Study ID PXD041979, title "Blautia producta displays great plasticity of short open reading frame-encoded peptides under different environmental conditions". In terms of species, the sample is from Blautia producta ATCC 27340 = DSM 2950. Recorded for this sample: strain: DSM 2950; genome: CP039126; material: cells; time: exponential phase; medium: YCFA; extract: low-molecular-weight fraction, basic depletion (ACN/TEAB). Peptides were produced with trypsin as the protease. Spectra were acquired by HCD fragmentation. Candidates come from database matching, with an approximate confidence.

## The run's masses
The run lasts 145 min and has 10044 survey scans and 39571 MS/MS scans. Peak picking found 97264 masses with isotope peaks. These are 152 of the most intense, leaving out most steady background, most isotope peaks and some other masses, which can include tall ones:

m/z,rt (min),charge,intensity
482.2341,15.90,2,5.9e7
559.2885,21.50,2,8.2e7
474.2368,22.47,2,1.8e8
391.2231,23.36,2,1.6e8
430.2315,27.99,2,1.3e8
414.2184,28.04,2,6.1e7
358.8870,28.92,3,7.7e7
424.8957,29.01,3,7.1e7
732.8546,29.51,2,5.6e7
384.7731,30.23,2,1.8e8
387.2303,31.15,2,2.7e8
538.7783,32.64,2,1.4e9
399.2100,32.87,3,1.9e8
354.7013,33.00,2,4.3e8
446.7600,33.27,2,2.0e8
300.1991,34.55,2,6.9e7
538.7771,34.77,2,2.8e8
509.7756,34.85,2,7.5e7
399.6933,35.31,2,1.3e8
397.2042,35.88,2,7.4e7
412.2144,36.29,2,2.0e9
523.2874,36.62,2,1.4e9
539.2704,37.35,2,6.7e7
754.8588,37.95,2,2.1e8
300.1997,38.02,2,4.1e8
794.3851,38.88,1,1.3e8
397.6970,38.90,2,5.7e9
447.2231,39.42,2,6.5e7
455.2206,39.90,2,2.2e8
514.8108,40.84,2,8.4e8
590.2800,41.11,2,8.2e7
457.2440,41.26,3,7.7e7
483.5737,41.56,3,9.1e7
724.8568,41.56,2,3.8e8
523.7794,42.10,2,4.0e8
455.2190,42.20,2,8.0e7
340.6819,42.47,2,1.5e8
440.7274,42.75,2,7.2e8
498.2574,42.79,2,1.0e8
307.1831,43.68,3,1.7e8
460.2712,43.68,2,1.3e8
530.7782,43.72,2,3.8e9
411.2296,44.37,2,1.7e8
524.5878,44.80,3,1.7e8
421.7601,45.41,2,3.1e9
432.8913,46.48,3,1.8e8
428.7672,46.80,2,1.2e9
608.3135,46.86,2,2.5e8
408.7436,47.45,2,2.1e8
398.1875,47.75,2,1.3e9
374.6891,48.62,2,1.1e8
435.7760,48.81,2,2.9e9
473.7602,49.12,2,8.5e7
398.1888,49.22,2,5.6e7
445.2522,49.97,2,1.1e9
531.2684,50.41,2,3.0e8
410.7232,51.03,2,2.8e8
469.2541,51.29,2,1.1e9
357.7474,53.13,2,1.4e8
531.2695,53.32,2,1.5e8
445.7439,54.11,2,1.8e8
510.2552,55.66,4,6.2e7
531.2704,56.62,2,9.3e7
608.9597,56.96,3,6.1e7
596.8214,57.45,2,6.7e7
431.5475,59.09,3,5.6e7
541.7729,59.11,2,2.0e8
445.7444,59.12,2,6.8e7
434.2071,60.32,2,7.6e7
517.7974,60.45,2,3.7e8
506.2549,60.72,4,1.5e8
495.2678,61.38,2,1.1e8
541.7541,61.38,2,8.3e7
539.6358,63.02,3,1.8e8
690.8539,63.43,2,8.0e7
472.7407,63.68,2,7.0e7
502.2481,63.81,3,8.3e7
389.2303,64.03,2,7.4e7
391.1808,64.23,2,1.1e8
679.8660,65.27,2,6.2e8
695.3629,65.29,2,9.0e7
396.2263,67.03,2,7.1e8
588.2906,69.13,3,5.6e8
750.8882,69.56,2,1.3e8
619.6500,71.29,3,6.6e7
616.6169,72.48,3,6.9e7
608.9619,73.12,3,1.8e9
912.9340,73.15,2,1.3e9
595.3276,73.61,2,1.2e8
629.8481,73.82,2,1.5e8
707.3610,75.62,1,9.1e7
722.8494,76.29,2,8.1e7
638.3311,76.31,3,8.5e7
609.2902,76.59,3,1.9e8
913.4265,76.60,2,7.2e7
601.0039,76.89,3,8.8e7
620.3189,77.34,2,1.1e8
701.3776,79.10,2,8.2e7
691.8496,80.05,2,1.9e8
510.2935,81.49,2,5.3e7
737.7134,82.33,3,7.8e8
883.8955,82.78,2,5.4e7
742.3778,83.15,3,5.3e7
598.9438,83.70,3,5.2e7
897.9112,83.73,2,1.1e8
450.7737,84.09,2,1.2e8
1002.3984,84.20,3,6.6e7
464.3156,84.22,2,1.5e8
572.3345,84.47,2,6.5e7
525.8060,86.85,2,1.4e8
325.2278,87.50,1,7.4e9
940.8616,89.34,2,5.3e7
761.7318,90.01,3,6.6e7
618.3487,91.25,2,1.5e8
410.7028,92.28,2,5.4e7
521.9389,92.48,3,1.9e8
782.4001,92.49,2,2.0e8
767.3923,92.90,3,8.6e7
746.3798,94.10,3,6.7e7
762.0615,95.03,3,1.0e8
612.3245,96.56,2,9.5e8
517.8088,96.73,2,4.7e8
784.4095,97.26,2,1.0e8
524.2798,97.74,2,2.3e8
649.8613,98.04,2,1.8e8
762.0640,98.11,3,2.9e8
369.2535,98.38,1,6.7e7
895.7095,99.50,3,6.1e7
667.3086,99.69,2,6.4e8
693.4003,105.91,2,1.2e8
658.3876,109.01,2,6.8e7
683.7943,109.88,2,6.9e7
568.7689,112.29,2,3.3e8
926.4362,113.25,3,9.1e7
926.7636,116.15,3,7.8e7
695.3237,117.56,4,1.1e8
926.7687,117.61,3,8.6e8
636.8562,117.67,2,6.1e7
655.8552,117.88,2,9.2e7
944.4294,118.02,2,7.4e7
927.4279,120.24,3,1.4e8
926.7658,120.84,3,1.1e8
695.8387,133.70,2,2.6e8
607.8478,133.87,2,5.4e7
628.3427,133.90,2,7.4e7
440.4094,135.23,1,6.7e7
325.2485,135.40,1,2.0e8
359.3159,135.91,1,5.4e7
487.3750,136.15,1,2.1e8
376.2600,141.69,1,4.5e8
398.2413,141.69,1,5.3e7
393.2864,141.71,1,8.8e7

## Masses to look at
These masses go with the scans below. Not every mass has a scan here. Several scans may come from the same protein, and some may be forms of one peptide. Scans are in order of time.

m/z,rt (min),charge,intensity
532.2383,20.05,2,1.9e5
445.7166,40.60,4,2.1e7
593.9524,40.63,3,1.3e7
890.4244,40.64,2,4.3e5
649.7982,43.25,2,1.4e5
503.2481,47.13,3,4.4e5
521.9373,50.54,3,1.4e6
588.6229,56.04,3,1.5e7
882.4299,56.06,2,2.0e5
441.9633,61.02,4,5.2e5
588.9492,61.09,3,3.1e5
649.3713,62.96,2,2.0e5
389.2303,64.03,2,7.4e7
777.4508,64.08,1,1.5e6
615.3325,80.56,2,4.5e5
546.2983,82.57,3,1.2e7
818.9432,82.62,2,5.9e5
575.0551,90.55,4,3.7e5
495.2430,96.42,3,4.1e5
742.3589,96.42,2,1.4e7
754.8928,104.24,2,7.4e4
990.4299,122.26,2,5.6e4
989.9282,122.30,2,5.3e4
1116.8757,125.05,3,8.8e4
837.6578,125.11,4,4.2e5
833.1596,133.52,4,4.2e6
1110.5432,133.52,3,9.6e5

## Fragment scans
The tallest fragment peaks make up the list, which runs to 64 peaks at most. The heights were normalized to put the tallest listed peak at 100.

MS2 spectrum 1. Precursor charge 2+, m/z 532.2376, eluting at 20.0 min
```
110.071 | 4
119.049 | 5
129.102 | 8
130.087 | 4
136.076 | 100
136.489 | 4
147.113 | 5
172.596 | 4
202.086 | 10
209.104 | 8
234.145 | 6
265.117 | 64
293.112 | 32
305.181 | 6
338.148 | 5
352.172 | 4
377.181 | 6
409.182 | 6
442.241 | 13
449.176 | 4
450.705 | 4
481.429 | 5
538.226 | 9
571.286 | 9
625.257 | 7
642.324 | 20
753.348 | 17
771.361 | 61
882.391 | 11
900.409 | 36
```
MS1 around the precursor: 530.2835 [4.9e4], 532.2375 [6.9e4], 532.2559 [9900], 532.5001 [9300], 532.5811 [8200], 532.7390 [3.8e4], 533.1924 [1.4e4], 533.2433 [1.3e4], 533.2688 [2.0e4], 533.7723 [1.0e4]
Fragment ions: 147.11 -> y(1) +K, 234.15 -> y(2) +S, 305.18 -> y(3) +A, 442.24 -> y(4) +H, 571.29 -> y(5) +E, 642.32 -> y(6) +A, 771.36 -> y(7) +E, 900.41 -> y(8) +E, 450.71 -> y(8)²⁺, 293.11 -> b(2) +YE, 129.10 -> y(1)-H2O, 130.09 -> y(1)-NH3, 753.35 -> y(7)-H2O, 377.18 -> y(7)-H2O²⁺, 882.39 -> y(8)-H2O, 265.12 -> a(2), 209.10 -> HA internal, 338.15 -> AEH internal, 409.18 -> AEHA internal, 110.07 -> imm(H), 136.08 -> imm(Y)
Candidate sequences: {"YEEAEHASK": "99%"}

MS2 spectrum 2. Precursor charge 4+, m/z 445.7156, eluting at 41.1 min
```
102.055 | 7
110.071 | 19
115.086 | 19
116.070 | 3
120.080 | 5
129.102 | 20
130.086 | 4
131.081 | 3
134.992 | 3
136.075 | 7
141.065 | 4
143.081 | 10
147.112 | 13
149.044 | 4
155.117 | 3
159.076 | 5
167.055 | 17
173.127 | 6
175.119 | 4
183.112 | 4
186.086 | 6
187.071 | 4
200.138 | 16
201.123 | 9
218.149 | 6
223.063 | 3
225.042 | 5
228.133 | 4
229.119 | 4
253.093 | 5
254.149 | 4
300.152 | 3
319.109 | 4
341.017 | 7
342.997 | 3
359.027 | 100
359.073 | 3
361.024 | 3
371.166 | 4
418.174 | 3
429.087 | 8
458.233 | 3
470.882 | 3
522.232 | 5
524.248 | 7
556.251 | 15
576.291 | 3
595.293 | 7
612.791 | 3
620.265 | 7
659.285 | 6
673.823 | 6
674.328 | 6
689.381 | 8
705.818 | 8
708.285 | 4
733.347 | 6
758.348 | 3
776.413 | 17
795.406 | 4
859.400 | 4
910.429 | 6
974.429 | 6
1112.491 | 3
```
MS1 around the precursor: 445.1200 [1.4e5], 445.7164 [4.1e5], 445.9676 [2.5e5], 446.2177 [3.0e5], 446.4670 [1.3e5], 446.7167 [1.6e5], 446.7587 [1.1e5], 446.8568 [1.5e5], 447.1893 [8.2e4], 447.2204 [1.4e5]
Fragment ions: 175.12 -> y(1) +R, 522.23 -> y(4) +EM[+15.9949]A, 659.29 -> y(5) +H, 758.35 -> y(6) +V, 859.40 -> y(7) +T, 974.43 -> y(8) +D, 556.25 -> y(9)²⁺ +H, 371.17 -> y(9)³⁺, 612.79 -> y(10)²⁺ +I, 705.82 -> y(12)²⁺ +DA, 470.88 -> y(12)³⁺, 143.08 -> b(2) +AA, 458.23 -> y(4)-CH4SO, 595.29 -> y(5)-CH4SO, 795.41 -> y(7)-CH4SO, 910.43 -> y(8)-CH4SO, 524.25 -> y(9)-CH4SO²⁺, 673.82 -> y(12)-CH4SO²⁺, 115.09 -> a(2), 300.15 -> LDA internal, 102.06 -> imm(E), 110.07 -> imm(H), 674.33 -> y(12)-CH4SO²⁺ iso1
Candidate sequences: {"AANLDAIHDTVHEM[+15.9949]AR": "99%"}

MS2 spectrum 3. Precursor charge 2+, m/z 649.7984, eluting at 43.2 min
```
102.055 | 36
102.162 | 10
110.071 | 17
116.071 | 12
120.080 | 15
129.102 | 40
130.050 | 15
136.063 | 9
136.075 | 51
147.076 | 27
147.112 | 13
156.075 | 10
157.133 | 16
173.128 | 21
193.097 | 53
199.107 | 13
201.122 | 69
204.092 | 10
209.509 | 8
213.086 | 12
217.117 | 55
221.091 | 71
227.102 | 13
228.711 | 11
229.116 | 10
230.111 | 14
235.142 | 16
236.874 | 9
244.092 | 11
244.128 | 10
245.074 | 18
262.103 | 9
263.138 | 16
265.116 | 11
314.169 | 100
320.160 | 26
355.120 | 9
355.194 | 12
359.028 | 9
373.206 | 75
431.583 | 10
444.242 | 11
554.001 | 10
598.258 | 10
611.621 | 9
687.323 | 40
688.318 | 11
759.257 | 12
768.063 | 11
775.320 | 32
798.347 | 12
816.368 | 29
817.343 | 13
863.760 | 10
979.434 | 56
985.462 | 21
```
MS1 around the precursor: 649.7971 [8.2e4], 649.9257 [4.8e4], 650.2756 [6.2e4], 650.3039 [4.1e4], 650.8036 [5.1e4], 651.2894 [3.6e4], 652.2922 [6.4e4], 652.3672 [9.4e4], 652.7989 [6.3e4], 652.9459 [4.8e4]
Fragment ions: 147.11 -> y(1) +K, 373.21 -> y(3) +PE, 444.24 -> y(4) +A, 687.32 -> y(7) +GDA, 816.37 -> y(8) +E, 979.43 -> y(9) +Y, 221.09 -> b(2) +GY, 320.16 -> b(3) +V, 129.10 -> y(1)-H2O, 355.19 -> y(3)-H2O, 798.35 -> y(8)-H2O, 193.10 -> a(2), 244.09 -> GDA internal, 102.06 -> imm(E), 136.08 -> imm(Y)
Candidate sequences: {"GYVYEGDAAPEK": "99%"}

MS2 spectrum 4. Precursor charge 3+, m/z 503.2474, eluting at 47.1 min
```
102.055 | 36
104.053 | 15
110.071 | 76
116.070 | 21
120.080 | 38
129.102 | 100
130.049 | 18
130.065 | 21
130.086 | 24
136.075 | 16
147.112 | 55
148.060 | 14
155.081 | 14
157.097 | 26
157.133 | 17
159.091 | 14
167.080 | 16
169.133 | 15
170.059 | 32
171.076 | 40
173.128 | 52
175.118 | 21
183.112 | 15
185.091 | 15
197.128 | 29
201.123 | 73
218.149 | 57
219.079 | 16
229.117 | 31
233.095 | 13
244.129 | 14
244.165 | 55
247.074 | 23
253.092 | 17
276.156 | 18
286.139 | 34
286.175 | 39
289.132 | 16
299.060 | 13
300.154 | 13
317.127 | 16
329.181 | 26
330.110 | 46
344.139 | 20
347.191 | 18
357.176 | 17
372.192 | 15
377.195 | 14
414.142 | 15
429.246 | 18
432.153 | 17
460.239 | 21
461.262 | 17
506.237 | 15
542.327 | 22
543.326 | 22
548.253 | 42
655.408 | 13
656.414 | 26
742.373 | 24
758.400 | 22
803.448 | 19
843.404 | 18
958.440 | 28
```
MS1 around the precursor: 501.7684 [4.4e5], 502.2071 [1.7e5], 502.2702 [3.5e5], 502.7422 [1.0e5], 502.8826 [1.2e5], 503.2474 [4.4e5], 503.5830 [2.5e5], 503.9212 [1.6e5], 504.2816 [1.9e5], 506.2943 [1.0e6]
Fragment ions: 175.12 -> y(1) +R, 377.20 -> y(3) +MA, 506.24 -> y(4) +E, 742.37 -> y(6) +VH, 843.40 -> y(7) +T, 958.44 -> y(8) +D, 548.25 -> y(9)²⁺ +H, 229.12 -> b(2) +LD, 300.15 -> b(3) +A, 201.12 -> a(2), 102.06 -> imm(E), 104.05 -> imm(M), 110.07 -> imm(H)
Candidate sequences: {"LDAIHDTVHEMAR": "99%"}

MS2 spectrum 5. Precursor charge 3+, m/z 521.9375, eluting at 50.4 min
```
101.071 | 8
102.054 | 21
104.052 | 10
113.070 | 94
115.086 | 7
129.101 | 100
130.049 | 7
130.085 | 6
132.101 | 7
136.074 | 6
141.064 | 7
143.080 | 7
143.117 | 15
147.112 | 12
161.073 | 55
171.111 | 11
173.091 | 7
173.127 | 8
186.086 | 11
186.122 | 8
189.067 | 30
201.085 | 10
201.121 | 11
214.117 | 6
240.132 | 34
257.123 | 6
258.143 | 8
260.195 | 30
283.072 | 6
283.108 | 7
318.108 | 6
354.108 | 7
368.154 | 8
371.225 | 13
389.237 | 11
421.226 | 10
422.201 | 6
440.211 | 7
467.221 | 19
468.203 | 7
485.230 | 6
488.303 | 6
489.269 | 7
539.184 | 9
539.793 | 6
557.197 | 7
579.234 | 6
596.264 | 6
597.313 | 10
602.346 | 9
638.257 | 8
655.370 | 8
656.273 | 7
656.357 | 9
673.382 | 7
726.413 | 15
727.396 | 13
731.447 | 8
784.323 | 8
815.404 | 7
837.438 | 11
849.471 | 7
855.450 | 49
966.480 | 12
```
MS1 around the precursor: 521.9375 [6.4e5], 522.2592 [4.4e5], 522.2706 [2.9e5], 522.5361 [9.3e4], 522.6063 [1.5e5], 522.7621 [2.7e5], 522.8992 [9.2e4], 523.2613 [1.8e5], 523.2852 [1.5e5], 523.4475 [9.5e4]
Fragment ions: 147.11 -> y(1) +K, 849.47 -> y(8), 539.79 -> y(11)²⁺ +GAT, 171.11 -> b(2) +VA, 129.10 -> y(1)-H2O, 130.09 -> y(1)-NH3, 201.12 -> y(2)-NH3, 468.20 -> b(5)-H2O, 596.26 -> b(7)-H2O, 143.12 -> a(2), 102.05 -> imm(E)
Candidate sequences: {"VAAEN[+0.9840]GATAGKFDLAK": "80%", "none of these": "20%"}

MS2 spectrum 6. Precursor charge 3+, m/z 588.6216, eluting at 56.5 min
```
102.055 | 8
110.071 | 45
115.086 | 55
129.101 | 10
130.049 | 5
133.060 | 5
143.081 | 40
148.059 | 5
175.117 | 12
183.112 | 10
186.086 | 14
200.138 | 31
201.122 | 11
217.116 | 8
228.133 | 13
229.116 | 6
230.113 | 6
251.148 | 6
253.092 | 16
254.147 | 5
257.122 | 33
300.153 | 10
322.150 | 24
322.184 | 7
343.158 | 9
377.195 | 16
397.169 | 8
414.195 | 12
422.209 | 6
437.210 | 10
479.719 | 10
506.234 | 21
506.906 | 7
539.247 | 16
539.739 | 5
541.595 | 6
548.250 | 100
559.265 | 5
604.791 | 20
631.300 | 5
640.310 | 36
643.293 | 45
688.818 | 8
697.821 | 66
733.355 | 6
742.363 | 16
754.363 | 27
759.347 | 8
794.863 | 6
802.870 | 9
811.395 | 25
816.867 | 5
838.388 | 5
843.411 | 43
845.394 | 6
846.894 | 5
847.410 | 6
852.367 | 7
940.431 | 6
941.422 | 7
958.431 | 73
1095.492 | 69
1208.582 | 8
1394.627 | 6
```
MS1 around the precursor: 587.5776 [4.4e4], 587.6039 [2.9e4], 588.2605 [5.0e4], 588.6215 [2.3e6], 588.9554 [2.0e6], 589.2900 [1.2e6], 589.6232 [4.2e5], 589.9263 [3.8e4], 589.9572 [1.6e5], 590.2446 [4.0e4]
Against scan 2, the neutral mass is about 15.99 Da lighter. The peaks in common include that scan's b(2) and y(1). Shifted by that mass: that scan's y(4) to 506.23, y(5) to 643.29, y(6) to 742.36, y(7) to 843.41, y(8) to 958.43.
Fragment ions: 175.12 -> y(1) +R, 377.20 -> y(3) +MA, 506.23 -> y(4) +E, 643.29 -> y(5) +H, 322.15 -> y(5)²⁺, 742.36 -> y(6) +V, 843.41 -> y(7) +T, 422.21 -> y(7)²⁺, 958.43 -> y(8) +D, 479.72 -> y(8)²⁺, 1095.49 -> y(9) +H, 548.25 -> y(9)²⁺, 1208.58 -> y(10) +I, 604.79 -> y(10)²⁺, 640.31 -> y(11)²⁺ +A, 1394.63 -> y(12) +D, 697.82 -> y(12)²⁺, 754.36 -> y(13)²⁺ +L, 846.89 -> y(15)²⁺ +AN, 143.08 -> b(2) +AA, 257.12 -> b(3) +N, 940.43 -> y(8)-H2O, 539.74 -> y(9)-NH3²⁺, 631.30 -> y(11)-H2O²⁺, 688.82 -> y(12)-H2O²⁺, 802.87 -> y(14)-NH3²⁺, 838.39 -> y(15)-NH3²⁺, 539.25 -> b(6)-NH3, 115.09 -> a(2), 183.11 -> TV-H2O internal, 186.09 -> AN internal, 200.14 -> NL-CO internal, 201.12 -> TV internal, 228.13 -> NL internal, 229.12 -> LD internal, 251.15 -> IH internal, 253.09 -> HD internal, 300.15 -> LDA internal, 322.18 -> AIH internal, 343.16 -> NLD internal, 414.20 -> ANLD internal, 437.21 -> DAIH internal, 102.06 -> imm(E), 110.07 -> imm(H)
Candidate sequences: {"AANLDAIHDTVHEMAR": "99%"}

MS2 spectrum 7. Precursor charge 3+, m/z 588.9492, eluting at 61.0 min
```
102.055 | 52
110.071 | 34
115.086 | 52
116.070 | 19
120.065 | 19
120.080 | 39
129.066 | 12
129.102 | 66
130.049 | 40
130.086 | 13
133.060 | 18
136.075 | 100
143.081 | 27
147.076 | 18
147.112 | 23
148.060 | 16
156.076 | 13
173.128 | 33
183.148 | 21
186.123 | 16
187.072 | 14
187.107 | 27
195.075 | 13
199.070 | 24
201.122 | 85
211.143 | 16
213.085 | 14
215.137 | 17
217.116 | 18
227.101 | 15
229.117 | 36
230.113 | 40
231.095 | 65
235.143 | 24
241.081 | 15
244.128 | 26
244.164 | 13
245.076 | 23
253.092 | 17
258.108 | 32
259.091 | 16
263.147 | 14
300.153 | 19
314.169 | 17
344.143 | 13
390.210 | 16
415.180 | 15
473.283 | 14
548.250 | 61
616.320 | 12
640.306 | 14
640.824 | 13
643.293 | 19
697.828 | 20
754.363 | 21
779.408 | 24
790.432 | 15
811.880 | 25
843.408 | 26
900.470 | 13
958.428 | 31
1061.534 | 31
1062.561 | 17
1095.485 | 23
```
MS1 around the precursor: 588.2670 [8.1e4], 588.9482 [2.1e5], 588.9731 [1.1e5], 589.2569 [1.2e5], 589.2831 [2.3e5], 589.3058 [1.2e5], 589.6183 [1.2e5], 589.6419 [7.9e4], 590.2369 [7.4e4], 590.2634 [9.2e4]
Relative to scan 6, this peptide measures about 0.98 Da heavier. Shared peaks include that scan's y(5), y(7), y(8), y(9), y(9)²⁺, y(11)²⁺, y(12)²⁺ and y(13)²⁺. Shifted by that mass: scan 6's b(3) to 258.11.
Fragment ions: 643.29 -> y(5), 843.41 -> y(7) +TV, 958.43 -> y(8) +D, 1095.49 -> y(9) +H, 548.25 -> y(9)²⁺, 640.31 -> y(11)²⁺ +AI, 697.83 -> y(12)²⁺ +D, 754.36 -> y(13)²⁺ +L, 811.88 -> y(14)²⁺ +N[+0.9840], 143.08 -> b(2) +AA, 258.11 -> b(3) +N[+0.9840], 241.08 -> b(3)-NH3, 115.09 -> a(2), 230.11 -> a(3), 300.15 -> AN[+0.9840]L internal, 344.14 -> N[+0.9840]LD internal, 415.18 -> AN[+0.9840]LD internal, 102.06 -> imm(E), 110.07 -> imm(H)
Candidate sequences: {"AAN[+0.9840]LDAIHDTVHEMAR": "99%"}

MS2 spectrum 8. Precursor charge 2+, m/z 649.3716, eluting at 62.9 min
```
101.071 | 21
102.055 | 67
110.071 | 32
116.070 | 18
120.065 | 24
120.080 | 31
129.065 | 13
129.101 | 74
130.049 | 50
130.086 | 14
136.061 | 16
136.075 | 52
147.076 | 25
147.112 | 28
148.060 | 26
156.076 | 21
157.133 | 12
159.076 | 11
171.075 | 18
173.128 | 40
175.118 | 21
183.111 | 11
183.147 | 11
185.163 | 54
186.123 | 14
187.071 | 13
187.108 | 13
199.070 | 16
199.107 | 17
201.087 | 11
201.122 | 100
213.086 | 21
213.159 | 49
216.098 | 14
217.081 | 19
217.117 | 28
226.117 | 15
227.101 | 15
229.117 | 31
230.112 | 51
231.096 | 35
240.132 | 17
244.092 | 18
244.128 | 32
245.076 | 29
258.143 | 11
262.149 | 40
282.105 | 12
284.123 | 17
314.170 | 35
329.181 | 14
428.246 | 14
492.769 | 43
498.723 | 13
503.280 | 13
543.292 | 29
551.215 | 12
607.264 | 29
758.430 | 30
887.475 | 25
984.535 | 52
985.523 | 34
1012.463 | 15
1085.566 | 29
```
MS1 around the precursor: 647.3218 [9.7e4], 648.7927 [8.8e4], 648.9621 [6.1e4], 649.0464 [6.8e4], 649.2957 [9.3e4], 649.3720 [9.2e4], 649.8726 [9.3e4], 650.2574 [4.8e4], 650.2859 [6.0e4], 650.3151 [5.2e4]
Fragment ions: 147.11 -> y(1) +K, 503.28 -> y(5), 758.43 -> y(8) +GVV, 887.48 -> y(9) +E, 984.54 -> y(10) +P, 492.77 -> y(10)²⁺, 1085.57 -> y(11) +T, 543.29 -> y(11)²⁺, 213.16 -> b(2) +IV, 129.10 -> y(1)-H2O, 130.09 -> y(1)-NH3, 258.14 -> y(2)-H2O, 185.16 -> a(2), 284.12 -> PEG internal, 102.06 -> imm(E)
Candidate sequences: {"IVTPEGVVVAGEK": "95%"}

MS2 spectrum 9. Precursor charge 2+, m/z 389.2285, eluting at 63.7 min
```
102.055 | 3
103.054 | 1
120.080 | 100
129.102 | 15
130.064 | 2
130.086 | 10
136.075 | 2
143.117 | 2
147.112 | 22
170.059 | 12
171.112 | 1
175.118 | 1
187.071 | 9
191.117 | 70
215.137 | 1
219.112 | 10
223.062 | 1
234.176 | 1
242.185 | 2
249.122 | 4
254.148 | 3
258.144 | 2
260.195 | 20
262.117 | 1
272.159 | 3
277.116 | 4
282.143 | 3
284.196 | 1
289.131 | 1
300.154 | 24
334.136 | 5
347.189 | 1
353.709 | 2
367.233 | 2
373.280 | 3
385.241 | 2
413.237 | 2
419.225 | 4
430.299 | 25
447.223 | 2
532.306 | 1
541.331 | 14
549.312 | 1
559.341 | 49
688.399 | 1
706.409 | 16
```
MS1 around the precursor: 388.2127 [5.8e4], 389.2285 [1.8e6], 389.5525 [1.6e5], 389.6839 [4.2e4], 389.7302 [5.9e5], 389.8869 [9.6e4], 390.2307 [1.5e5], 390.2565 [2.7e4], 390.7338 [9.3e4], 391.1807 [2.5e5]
Fragment ions: 147.11 -> y(1) +K, 260.20 -> y(2) +L, 373.28 -> y(3) +L, 430.30 -> y(4) +G, 559.34 -> y(5) +E, 706.41 -> y(6) +F, 353.71 -> y(6)²⁺, 219.11 -> b(2) +AF, 129.10 -> y(1)-H2O, 130.09 -> y(1)-NH3, 242.19 -> y(2)-H2O, 541.33 -> y(5)-H2O, 688.40 -> y(6)-H2O, 191.12 -> a(2), 143.12 -> GL-CO internal, 171.11 -> GL internal, 187.07 -> EG internal, 249.12 -> FE-CO internal, 277.12 -> FE internal, 282.14 -> EGL-H2O internal, 284.20 -> GLL internal, 300.15 -> EGL internal, 334.14 -> FEG internal, 413.24 -> EGLL internal, 447.22 -> FEGL internal, 102.06 -> imm(E), 120.08 -> imm(F)
Candidate sequences: {"AFEGLLK": "99%"}

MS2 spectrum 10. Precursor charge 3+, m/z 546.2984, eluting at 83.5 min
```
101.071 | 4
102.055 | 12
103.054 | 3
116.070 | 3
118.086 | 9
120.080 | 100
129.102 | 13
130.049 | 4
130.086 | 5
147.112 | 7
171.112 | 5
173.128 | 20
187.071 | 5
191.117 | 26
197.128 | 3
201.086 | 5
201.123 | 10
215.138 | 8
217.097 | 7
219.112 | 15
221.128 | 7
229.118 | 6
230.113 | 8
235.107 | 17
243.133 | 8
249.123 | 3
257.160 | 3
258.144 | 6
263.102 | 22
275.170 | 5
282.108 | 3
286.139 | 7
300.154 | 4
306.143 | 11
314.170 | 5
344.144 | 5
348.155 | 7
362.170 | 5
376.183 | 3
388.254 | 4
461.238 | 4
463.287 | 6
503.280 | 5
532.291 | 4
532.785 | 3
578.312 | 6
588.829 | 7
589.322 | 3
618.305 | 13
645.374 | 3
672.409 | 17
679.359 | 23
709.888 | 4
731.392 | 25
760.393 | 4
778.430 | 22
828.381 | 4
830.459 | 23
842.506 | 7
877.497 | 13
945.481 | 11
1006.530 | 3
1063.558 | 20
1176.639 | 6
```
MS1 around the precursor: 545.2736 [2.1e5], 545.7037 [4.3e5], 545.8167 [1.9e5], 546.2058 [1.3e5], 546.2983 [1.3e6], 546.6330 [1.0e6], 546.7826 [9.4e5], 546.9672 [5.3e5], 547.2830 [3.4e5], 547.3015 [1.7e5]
Fragment ions: 147.11 -> y(1) +K, 463.29 -> y(4) +STK, 578.31 -> y(5) +D, 679.36 -> y(6) +T, 778.43 -> y(7) +V, 877.50 -> y(8) +V, 1006.53 -> y(9) +E, 1063.56 -> y(10) +G, 1176.64 -> y(11) +L, 588.83 -> y(11)²⁺, 645.37 -> y(12)²⁺ +L, 709.89 -> y(13)²⁺ +E, 219.11 -> b(2) +FA, 348.16 -> b(3) +E, 461.24 -> b(4) +L, 760.39 -> b(7) +LGE, 129.10 -> y(1)-H2O, 130.09 -> y(1)-NH3, 191.12 -> a(2), 171.11 -> LG internal, 173.13 -> VT-CO internal, 187.07 -> GE internal, 201.09 -> AE internal, 201.12 -> VT internal, 215.14 -> EL-CO internal, 229.12 -> EV internal, 243.13 -> EL internal, 286.14 -> GEV internal, 300.15 -> LGE internal, 314.17 -> AEL internal, 102.06 -> imm(E), 120.08 -> imm(F)
Candidate sequences: {"FAELLGEVVTDSTKK": "99%"}
Likely co-fragmented peptide: FDVLDDIQK/2 at m/z 546.78, with 263.10 -> b(2), 275.17 -> y(2), 362.17 -> b(3), 388.25 -> y(3), 503.28 -> y(4), 618.31 -> y(5), 731.39 -> y(6), 830.46 -> y(7), 945.48 -> y(8)

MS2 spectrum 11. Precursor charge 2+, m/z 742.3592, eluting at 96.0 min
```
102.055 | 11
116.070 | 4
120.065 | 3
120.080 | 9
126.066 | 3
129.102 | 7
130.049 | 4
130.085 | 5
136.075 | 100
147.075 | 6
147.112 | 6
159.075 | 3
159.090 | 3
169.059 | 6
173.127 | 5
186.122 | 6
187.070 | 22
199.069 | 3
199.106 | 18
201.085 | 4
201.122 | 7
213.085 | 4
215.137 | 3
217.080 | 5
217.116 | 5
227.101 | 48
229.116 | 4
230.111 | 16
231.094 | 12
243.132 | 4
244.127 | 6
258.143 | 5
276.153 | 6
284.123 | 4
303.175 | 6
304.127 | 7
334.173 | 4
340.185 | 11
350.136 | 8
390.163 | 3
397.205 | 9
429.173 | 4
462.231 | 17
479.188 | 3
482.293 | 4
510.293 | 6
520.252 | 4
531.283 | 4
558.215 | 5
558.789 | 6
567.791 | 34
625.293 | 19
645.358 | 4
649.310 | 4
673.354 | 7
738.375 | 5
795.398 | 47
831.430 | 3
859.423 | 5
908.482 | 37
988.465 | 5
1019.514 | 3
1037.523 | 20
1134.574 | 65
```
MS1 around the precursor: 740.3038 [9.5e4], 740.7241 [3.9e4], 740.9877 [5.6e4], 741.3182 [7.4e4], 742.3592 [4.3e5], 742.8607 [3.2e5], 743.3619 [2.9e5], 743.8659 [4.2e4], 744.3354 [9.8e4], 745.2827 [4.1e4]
Fragment ions: 147.11 -> y(1) +K, 276.15 -> y(2) +E, 462.23 -> y(3) +W, 625.29 -> y(4) +Y, 738.38 -> y(5) +L, 795.40 -> y(6) +G, 908.48 -> y(7) +I, 1037.52 -> y(8) +E, 1134.57 -> y(9) +P, 567.79 -> y(9)²⁺, 187.07 -> b(2) +EG, 350.14 -> b(3) +Y, 129.10 -> y(1)-H2O, 130.09 -> y(1)-NH3, 258.14 -> y(2)-H2O, 1019.51 -> y(8)-H2O, 558.79 -> y(9)-H2O²⁺, 169.06 -> b(2)-H2O, 429.17 -> b(4)-H2O, 558.22 -> b(5)-H2O, 102.06 -> a(1), 159.08 -> a(2), 199.11 -> PE-CO internal, 215.14 -> EI-CO internal, 227.10 -> PE internal, 243.13 -> EI internal, 334.17 -> GLY internal, 340.19 -> PEI internal, 390.16 -> YPE internal, 397.21 -> PEIG internal, 479.19 -> YWE internal, 520.25 -> GLYW internal, 673.35 -> PEIGLY internal, 136.08 -> imm(Y), 159.09 -> imm(W)
Candidate sequences: {"EGYPEIGLYWEK": "99%"}

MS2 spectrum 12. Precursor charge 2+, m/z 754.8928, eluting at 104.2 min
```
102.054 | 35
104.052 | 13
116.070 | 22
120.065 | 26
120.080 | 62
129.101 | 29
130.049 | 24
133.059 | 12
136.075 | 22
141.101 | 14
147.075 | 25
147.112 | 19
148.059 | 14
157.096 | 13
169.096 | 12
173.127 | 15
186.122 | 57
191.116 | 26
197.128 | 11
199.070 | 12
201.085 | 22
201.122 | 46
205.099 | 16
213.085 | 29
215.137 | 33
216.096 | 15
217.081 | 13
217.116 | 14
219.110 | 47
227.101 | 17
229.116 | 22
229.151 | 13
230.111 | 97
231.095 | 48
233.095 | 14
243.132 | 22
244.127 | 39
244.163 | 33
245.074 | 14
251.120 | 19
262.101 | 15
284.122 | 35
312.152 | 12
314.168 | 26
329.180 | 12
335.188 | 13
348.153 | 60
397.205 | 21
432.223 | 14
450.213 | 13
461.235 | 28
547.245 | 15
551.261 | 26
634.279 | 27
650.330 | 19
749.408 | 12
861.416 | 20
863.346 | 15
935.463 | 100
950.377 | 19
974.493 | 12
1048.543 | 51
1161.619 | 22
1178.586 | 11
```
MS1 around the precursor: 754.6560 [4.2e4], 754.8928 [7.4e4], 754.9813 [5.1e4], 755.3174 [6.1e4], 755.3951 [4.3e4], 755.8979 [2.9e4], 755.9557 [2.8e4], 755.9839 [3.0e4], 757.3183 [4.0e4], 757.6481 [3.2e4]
Relative to scan 10, this peptide measures about 128.10 Da lighter. The peaks in common include that scan's b(2), b(3), b(4) and y(1). Shifted by that mass: scan 10's y(4) to 335.19 (y(3) here), y(5) to 450.21 (y(4) here), y(6) to 551.26 (y(5) here), y(7) to 650.33 (y(6) here), y(8) to 749.41 (y(7) here).
Fragment ions: 147.11 -> y(1) +K, 335.19 -> y(3) +ST, 450.21 -> y(4) +D, 551.26 -> y(5) +T, 650.33 -> y(6) +V, 749.41 -> y(7) +V, 935.46 -> y(9) +GE, 1048.54 -> y(10) +L, 1161.62 -> y(11) +L, 219.11 -> b(2) +FA, 348.15 -> b(3) +E, 461.24 -> b(4) +L, 129.10 -> y(1)-H2O, 861.42 -> y(8)-NH3, 191.12 -> a(2), 314.17 -> AEL internal, 102.05 -> imm(E), 120.08 -> imm(F)
Candidate sequences: {"FAELLGEVVTDSTK": "99%"}

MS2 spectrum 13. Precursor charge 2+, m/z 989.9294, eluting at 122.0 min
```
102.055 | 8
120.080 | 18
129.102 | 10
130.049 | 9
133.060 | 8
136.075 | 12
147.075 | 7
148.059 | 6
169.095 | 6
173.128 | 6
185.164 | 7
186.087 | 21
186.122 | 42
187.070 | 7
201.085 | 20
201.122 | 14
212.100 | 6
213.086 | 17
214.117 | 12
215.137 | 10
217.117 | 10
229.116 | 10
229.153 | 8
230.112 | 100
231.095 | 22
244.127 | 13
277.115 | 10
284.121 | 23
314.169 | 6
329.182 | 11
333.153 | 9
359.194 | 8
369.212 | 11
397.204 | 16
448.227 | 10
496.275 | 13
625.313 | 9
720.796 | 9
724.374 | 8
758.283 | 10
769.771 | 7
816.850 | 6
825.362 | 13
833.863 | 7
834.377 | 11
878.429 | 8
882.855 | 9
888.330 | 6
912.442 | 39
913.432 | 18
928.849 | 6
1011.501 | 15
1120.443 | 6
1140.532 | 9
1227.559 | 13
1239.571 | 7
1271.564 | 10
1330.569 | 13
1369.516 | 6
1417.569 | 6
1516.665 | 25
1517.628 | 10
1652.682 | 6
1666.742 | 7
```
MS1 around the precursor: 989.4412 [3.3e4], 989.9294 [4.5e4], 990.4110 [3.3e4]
Fragment ions: 448.23 -> y(4), 724.37 -> y(6) +YL, 912.44 -> y(8) +GM, 1011.50 -> y(9) +V, 1140.53 -> y(10) +E, 1227.56 -> y(11) +S, 1330.57 -> y(12) +C, 1516.67 -> y(14) +GE, 186.09 -> b(2) +AN, 333.15 -> b(3) +F, 102.06 -> imm(E), 120.08 -> imm(F), 136.08 -> imm(Y)
Candidate sequences: {"ANFEGECSEVGMYLAMAR at M+1": "90%"}

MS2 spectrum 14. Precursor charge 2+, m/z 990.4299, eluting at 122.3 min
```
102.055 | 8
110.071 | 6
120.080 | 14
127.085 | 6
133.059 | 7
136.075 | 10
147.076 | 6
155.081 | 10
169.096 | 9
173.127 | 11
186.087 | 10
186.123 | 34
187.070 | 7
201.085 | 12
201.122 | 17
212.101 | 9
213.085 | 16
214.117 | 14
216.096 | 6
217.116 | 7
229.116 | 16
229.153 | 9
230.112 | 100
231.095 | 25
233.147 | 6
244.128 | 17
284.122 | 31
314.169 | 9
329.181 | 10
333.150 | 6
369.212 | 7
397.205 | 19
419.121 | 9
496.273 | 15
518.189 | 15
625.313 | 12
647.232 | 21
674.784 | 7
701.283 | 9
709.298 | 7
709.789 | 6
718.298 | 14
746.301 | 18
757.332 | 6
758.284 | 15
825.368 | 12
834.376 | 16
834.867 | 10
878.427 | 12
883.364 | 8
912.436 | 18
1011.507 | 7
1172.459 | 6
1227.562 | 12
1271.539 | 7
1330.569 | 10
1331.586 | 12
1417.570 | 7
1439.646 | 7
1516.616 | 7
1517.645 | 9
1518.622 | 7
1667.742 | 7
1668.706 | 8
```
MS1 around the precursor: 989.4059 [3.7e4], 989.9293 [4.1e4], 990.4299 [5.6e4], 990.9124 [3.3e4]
Fragment ions: 912.44 -> y(8), 1011.51 -> y(9) +V, 1227.56 -> y(11) +SE, 1330.57 -> y(12) +C, 1516.62 -> y(14) +GE, 186.09 -> b(2) +AN, 333.15 -> b(3) +F, 102.06 -> imm(E), 120.08 -> imm(F), 136.08 -> imm(Y)
Candidate sequences: {"ANFEGECSEVGMYLAMAR at M+2": "85%", "none of these": "15%"}

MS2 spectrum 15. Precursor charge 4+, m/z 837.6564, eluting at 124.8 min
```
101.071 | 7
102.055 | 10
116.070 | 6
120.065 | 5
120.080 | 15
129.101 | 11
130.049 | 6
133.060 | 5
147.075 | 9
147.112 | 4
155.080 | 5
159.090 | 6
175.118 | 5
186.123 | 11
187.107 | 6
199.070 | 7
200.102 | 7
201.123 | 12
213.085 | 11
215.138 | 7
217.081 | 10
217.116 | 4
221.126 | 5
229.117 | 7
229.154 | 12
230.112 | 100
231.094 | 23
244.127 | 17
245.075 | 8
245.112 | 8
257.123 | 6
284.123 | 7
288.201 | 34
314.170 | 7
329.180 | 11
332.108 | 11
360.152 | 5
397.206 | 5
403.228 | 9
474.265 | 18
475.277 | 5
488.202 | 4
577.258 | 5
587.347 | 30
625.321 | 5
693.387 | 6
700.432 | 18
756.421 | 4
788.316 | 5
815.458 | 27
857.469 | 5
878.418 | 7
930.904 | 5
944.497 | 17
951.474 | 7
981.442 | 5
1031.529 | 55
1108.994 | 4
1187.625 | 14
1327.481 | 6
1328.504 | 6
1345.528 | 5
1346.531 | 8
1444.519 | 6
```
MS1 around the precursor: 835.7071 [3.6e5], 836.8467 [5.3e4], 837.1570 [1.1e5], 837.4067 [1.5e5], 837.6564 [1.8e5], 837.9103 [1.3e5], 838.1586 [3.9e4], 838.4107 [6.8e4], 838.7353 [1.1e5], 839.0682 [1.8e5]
Fragment ions: 175.12 -> y(1) +R, 288.20 -> y(2) +L, 403.23 -> y(3) +D, 474.27 -> y(4) +A, 587.35 -> y(5) +I, 700.43 -> y(6) +I, 815.46 -> y(7) +D, 944.50 -> y(8) +E, 1031.53 -> y(9) +S, 1187.63 -> y(11) +GV, 577.26 -> b(5), 930.90 -> b(17)²⁺, 360.15 -> b(3)-H2O, 221.13 -> a(2), 244.13 -> GVS internal, 257.12 -> QAG internal, 332.11 -> SED internal, 101.07 -> imm(Q), 102.06 -> imm(E), 120.08 -> imm(F), 159.09 -> imm(W)
Candidate sequences: {"FTEQAGEM[+15.9949]TWAAEHVVGVAQGVSEDIIADLR at M+2": "70%", "FTEQAGEM[+15.9949]TWAAEHVVGVAQ[+0.9840]GVSEDIIADLR at M+1": "15%", "none of these": "15%"}

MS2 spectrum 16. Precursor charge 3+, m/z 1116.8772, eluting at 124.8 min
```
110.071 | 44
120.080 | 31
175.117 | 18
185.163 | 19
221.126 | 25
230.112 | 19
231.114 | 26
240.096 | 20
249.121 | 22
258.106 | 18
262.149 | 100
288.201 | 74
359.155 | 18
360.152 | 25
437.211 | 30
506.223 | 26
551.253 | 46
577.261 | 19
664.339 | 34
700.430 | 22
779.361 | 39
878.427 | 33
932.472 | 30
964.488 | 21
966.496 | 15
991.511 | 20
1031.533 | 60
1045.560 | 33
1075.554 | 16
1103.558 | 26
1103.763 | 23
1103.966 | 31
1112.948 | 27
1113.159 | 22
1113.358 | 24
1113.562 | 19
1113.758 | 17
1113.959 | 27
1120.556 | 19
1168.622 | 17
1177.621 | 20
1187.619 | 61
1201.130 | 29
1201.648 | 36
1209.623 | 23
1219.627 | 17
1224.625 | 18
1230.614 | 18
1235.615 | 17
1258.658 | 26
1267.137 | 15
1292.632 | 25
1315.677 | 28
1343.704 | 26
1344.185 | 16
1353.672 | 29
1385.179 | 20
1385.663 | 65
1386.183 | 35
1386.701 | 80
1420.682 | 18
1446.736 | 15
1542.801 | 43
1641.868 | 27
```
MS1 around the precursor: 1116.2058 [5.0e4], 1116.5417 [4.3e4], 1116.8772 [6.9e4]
Fragment ions: 175.12 -> y(1) +R, 288.20 -> y(2) +L, 700.43 -> y(6), 1031.53 -> y(9) +SED, 1187.62 -> y(11) +GV, 1315.68 -> y(12) +Q, 1386.70 -> y(13) +A, 1542.80 -> y(15) +GV, 1641.87 -> y(16) +V, 1385.18 -> y(26)²⁺, 1420.68 -> y(27)²⁺ +A, 249.12 -> b(2) +FT, 506.22 -> b(4) +EQ, 577.26 -> b(5) +A, 1113.56 -> y(10)-NH3, 1209.62 -> y(23)-H2O²⁺, 231.11 -> b(2)-H2O, 360.15 -> b(3)-H2O, 221.13 -> a(2), 240.10 -> AGE-H2O internal, 258.11 -> AGE internal, 359.16 -> TEQ internal, 437.21 -> AEHV internal, 110.07 -> imm(H), 120.08 -> imm(F)
Candidate sequences: {"FTEQAGEM[+15.9949]TWAAEHVVGVAQGVSEDIIADLR at M+3": "85%", "none of these": "15%"}

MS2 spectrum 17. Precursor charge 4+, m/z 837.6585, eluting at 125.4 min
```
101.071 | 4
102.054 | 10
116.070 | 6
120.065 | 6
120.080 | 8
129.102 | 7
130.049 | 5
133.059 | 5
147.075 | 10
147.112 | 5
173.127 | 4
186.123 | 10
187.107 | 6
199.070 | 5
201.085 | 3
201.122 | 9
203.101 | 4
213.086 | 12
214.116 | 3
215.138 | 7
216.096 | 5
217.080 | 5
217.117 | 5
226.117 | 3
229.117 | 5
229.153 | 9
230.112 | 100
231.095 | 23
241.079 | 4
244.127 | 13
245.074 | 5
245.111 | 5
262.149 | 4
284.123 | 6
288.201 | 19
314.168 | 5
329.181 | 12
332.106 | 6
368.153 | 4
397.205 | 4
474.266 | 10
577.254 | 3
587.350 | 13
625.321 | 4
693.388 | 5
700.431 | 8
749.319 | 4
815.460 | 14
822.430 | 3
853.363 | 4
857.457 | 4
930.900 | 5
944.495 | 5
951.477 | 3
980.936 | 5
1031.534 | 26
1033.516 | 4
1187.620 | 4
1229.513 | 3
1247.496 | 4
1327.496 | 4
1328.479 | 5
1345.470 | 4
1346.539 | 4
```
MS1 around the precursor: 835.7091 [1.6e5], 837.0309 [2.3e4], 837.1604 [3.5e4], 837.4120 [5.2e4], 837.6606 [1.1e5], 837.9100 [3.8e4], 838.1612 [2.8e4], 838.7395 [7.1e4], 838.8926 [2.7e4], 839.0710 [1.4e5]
Fragment ions: 288.20 -> y(2) +LR, 474.27 -> y(4) +AD, 587.35 -> y(5) +I, 700.43 -> y(6) +I, 815.46 -> y(7) +D, 944.50 -> y(8) +E, 1031.53 -> y(9) +S, 1187.62 -> y(11) +GV, 577.25 -> b(5), 930.90 -> b(17)²⁺, 226.12 -> GVS-H2O internal, 244.13 -> GVS internal, 332.11 -> SED internal, 101.07 -> imm(Q), 102.05 -> imm(E), 120.08 -> imm(F)
Candidate sequences: {"FTEQAGEM[+15.9949]TWAAEHVVGVAQGVSEDIIADLR at M+2": "85%", "none of these": "15%"}

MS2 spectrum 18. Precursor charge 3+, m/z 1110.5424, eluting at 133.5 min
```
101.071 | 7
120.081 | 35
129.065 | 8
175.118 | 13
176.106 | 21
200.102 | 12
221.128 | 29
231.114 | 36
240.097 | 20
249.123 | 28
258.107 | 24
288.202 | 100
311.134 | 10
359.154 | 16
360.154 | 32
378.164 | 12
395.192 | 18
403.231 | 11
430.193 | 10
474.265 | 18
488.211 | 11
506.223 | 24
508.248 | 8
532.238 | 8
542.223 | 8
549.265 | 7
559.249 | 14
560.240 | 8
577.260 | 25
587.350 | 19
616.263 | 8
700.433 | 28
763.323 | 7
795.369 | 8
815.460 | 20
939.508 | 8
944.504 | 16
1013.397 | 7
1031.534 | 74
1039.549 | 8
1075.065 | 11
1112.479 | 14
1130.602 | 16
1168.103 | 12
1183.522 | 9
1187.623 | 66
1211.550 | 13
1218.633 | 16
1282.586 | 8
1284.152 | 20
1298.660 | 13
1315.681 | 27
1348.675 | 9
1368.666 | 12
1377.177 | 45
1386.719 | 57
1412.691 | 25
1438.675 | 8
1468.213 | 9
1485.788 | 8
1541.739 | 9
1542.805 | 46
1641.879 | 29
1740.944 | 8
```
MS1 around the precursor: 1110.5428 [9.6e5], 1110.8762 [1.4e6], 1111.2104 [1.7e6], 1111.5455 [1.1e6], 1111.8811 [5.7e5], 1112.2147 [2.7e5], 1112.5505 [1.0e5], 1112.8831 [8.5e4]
Fragment ions: 175.12 -> y(1) +R, 288.20 -> y(2) +L, 403.23 -> y(3) +D, 474.27 -> y(4) +A, 587.35 -> y(5) +I, 700.43 -> y(6) +I, 815.46 -> y(7) +D, 944.50 -> y(8) +E, 1031.53 -> y(9) +S, 1130.60 -> y(10) +V, 1187.62 -> y(11) +G, 1315.68 -> y(12) +Q, 1386.72 -> y(13) +A, 1485.79 -> y(14) +V, 1542.81 -> y(15) +G, 1641.88 -> y(16) +V, 1740.94 -> y(17) +V, 939.51 -> y(18)²⁺ +H, 1039.55 -> y(20)²⁺ +AE, 1075.07 -> y(21)²⁺ +A, 1168.10 -> y(22)²⁺ +W, 1218.63 -> y(23)²⁺ +T, 1284.15 -> y(24)²⁺ +M, 1348.68 -> y(25)²⁺ +E, 1377.18 -> y(26)²⁺ +G, 1412.69 -> y(27)²⁺ +A, 249.12 -> b(2) +FT, 378.16 -> b(3) +E, 506.22 -> b(4) +Q, 577.26 -> b(5) +A, 763.32 -> b(7) +GE, 1298.66 -> y(12)-NH3, 1368.67 -> y(26)-NH3²⁺, 1468.21 -> y(28)-NH3²⁺, 231.11 -> b(2)-H2O, 360.15 -> b(3)-H2O, 488.21 -> b(4)-H2O, 559.25 -> b(5)-H2O, 221.13 -> a(2), 549.27 -> a(5), 129.07 -> AG internal, 200.10 -> QA internal, 240.10 -> EQ-H2O internal, 258.11 -> EQ internal, 359.15 -> TEQ internal, 430.19 -> TEQA internal, 101.07 -> imm(Q), 120.08 -> imm(F)
Candidate sequences: {"FTEQAGEMTWAAEHVVGVAQGVSEDIIADLR": "99%"}

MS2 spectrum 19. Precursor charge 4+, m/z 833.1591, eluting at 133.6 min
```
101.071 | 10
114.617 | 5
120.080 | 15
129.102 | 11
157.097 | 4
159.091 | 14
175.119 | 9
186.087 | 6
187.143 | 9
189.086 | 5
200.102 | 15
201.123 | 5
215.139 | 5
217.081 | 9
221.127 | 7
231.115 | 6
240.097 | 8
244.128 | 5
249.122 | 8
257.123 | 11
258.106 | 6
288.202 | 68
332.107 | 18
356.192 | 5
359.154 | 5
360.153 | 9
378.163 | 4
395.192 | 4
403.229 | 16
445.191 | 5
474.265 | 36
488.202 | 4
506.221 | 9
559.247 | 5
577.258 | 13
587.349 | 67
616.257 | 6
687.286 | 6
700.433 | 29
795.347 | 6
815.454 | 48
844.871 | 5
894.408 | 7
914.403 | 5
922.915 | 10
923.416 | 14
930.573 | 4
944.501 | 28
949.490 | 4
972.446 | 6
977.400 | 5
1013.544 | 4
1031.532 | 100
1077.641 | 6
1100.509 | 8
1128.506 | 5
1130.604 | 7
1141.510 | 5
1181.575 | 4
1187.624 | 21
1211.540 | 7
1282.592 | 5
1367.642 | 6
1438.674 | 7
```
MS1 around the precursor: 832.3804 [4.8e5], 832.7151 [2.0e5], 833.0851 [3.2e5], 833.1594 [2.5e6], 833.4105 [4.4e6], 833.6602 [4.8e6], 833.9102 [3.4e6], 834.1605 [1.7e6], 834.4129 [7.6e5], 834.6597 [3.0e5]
Same neutral mass as scan 18, in a different charge state and at about the same time. Shared peaks include that scan's y(4), y(5), y(6), y(7), y(8), y(9), y(10) and y(11).
Fragment ions: 175.12 -> y(1) +R, 288.20 -> y(2) +L, 403.23 -> y(3) +D, 474.27 -> y(4) +A, 587.35 -> y(5) +I, 700.43 -> y(6) +I, 815.45 -> y(7) +D, 944.50 -> y(8) +E, 1031.53 -> y(9) +S, 1130.60 -> y(10) +V, 1187.62 -> y(11) +G, 249.12 -> b(2) +FT, 378.16 -> b(3) +E, 506.22 -> b(4) +Q, 577.26 -> b(5) +A, 844.87 -> b(15)²⁺, 894.41 -> b(16)²⁺ +V, 922.92 -> b(17)²⁺ +G, 972.45 -> b(18)²⁺ +V, 1100.51 -> b(21)²⁺ +AQG, 231.12 -> b(2)-H2O, 360.15 -> b(3)-H2O, 559.25 -> b(5)-H2O, 977.40 -> b(9)-H2O, 914.40 -> b(17)-NH3²⁺, 221.13 -> a(2), 129.10 -> VG-CO internal, 157.10 -> VG internal, 186.09 -> QG internal, 189.09 -> SE-CO internal, 200.10 -> QA internal, 217.08 -> SE internal, 240.10 -> EQ-H2O internal, 244.13 -> GVS internal, 257.12 -> QAG internal, 258.11 -> EQ internal, 332.11 -> SED internal, 356.19 -> GVAQ internal, 359.15 -> TEQ internal, 445.19 -> SEDI internal, 101.07 -> imm(Q), 120.08 -> imm(F), 159.09 -> imm(W), 923.42 -> b(17)²⁺ iso1
Candidate sequences: {"FTEQAGEMTWAAEHVVGVAQGVSEDIIADLR": "99%"}

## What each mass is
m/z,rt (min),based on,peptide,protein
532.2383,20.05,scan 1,YEEAEHASK,NADH peroxidase (A0ABX6J9Q3)
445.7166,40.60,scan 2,AANLDAIHDTVHEM[+15.9949]AR,NADH peroxidase (A0ABX6J9Q3)
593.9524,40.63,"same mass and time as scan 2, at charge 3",AANLDAIHDTVHEM[+15.9949]AR,NADH peroxidase (A0ABX6J9Q3)
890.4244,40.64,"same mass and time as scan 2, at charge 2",AANLDAIHDTVHEM[+15.9949]AR,NADH peroxidase (A0ABX6J9Q3)
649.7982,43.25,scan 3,GYVYEGDAAPEK,NADH peroxidase (A0ABX6J9Q3)
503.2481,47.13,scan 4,LDAIHDTVHEMAR,NADH peroxidase (A0ABX6J9Q3)
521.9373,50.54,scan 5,VAAEN[+0.9840]GATAGKFDLAK (uncertain),"NADH peroxidase (A0ABX6J9Q3), if the peptide is right"
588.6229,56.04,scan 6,AANLDAIHDTVHEMAR,NADH peroxidase (A0ABX6J9Q3)
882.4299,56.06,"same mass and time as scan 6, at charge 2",AANLDAIHDTVHEMAR,NADH peroxidase (A0ABX6J9Q3)
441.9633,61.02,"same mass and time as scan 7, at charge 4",AAN[+0.9840]LDAIHDTVHEMAR,NADH peroxidase (A0ABX6J9Q3)
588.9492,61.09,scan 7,AAN[+0.9840]LDAIHDTVHEMAR,NADH peroxidase (A0ABX6J9Q3)
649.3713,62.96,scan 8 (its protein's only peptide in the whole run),IVTPEGVVVAGEK,Uncharacterized protein (A0ABX6JG77) (rests on one peptide)
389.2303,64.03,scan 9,AFEGLLK,NADH peroxidase (A0ABX6J9Q3)
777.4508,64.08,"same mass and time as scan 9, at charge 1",AFEGLLK,NADH peroxidase (A0ABX6J9Q3)
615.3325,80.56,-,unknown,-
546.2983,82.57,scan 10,FAELLGEVVTDSTKK,NADH peroxidase (A0ABX6J9Q3)
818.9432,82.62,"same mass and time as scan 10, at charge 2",FAELLGEVVTDSTKK,NADH peroxidase (A0ABX6J9Q3)
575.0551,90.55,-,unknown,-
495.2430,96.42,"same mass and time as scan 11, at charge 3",EGYPEIGLYWEK,NADH peroxidase (A0ABX6J9Q3)
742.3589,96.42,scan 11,EGYPEIGLYWEK,NADH peroxidase (A0ABX6J9Q3)
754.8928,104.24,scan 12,FAELLGEVVTDSTK,NADH peroxidase (A0ABX6J9Q3)
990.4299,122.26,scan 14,ANFEGECSEVGMYLAMAR at M+2,NADH peroxidase (A0ABX6J9Q3)
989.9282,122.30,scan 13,ANFEGECSEVGMYLAMAR at M+1,NADH peroxidase (A0ABX6J9Q3)
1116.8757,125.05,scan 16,FTEQAGEM[+15.9949]TWAAEHVVGVAQGVSEDIIADLR at M+3,NADH peroxidase (A0ABX6J9Q3)
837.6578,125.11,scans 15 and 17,FTEQAGEM[+15.9949]TWAAEHVVGVAQGVSEDIIADLR at M+2,NADH peroxidase (A0ABX6J9Q3)
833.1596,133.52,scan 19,FTEQAGEMTWAAEHVVGVAQGVSEDIIADLR,NADH peroxidase (A0ABX6J9Q3)
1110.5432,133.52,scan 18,FTEQAGEMTWAAEHVVGVAQGVSEDIIADLR,NADH peroxidase (A0ABX6J9Q3)

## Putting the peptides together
- Scans 1, 2, 3, 4, 6, 7, 9, 10, 11, 12, 13, 14, 15, 16, 17, 18 and 19: 10 peptides of NADH peroxidase (GXM18_15300, A0ABX6J9Q3). These scans cover residues 10-21, 32-80, 85-96, 99-122, 147-162 and 170-176 of its 180 residues. Scan 5 may belong here too.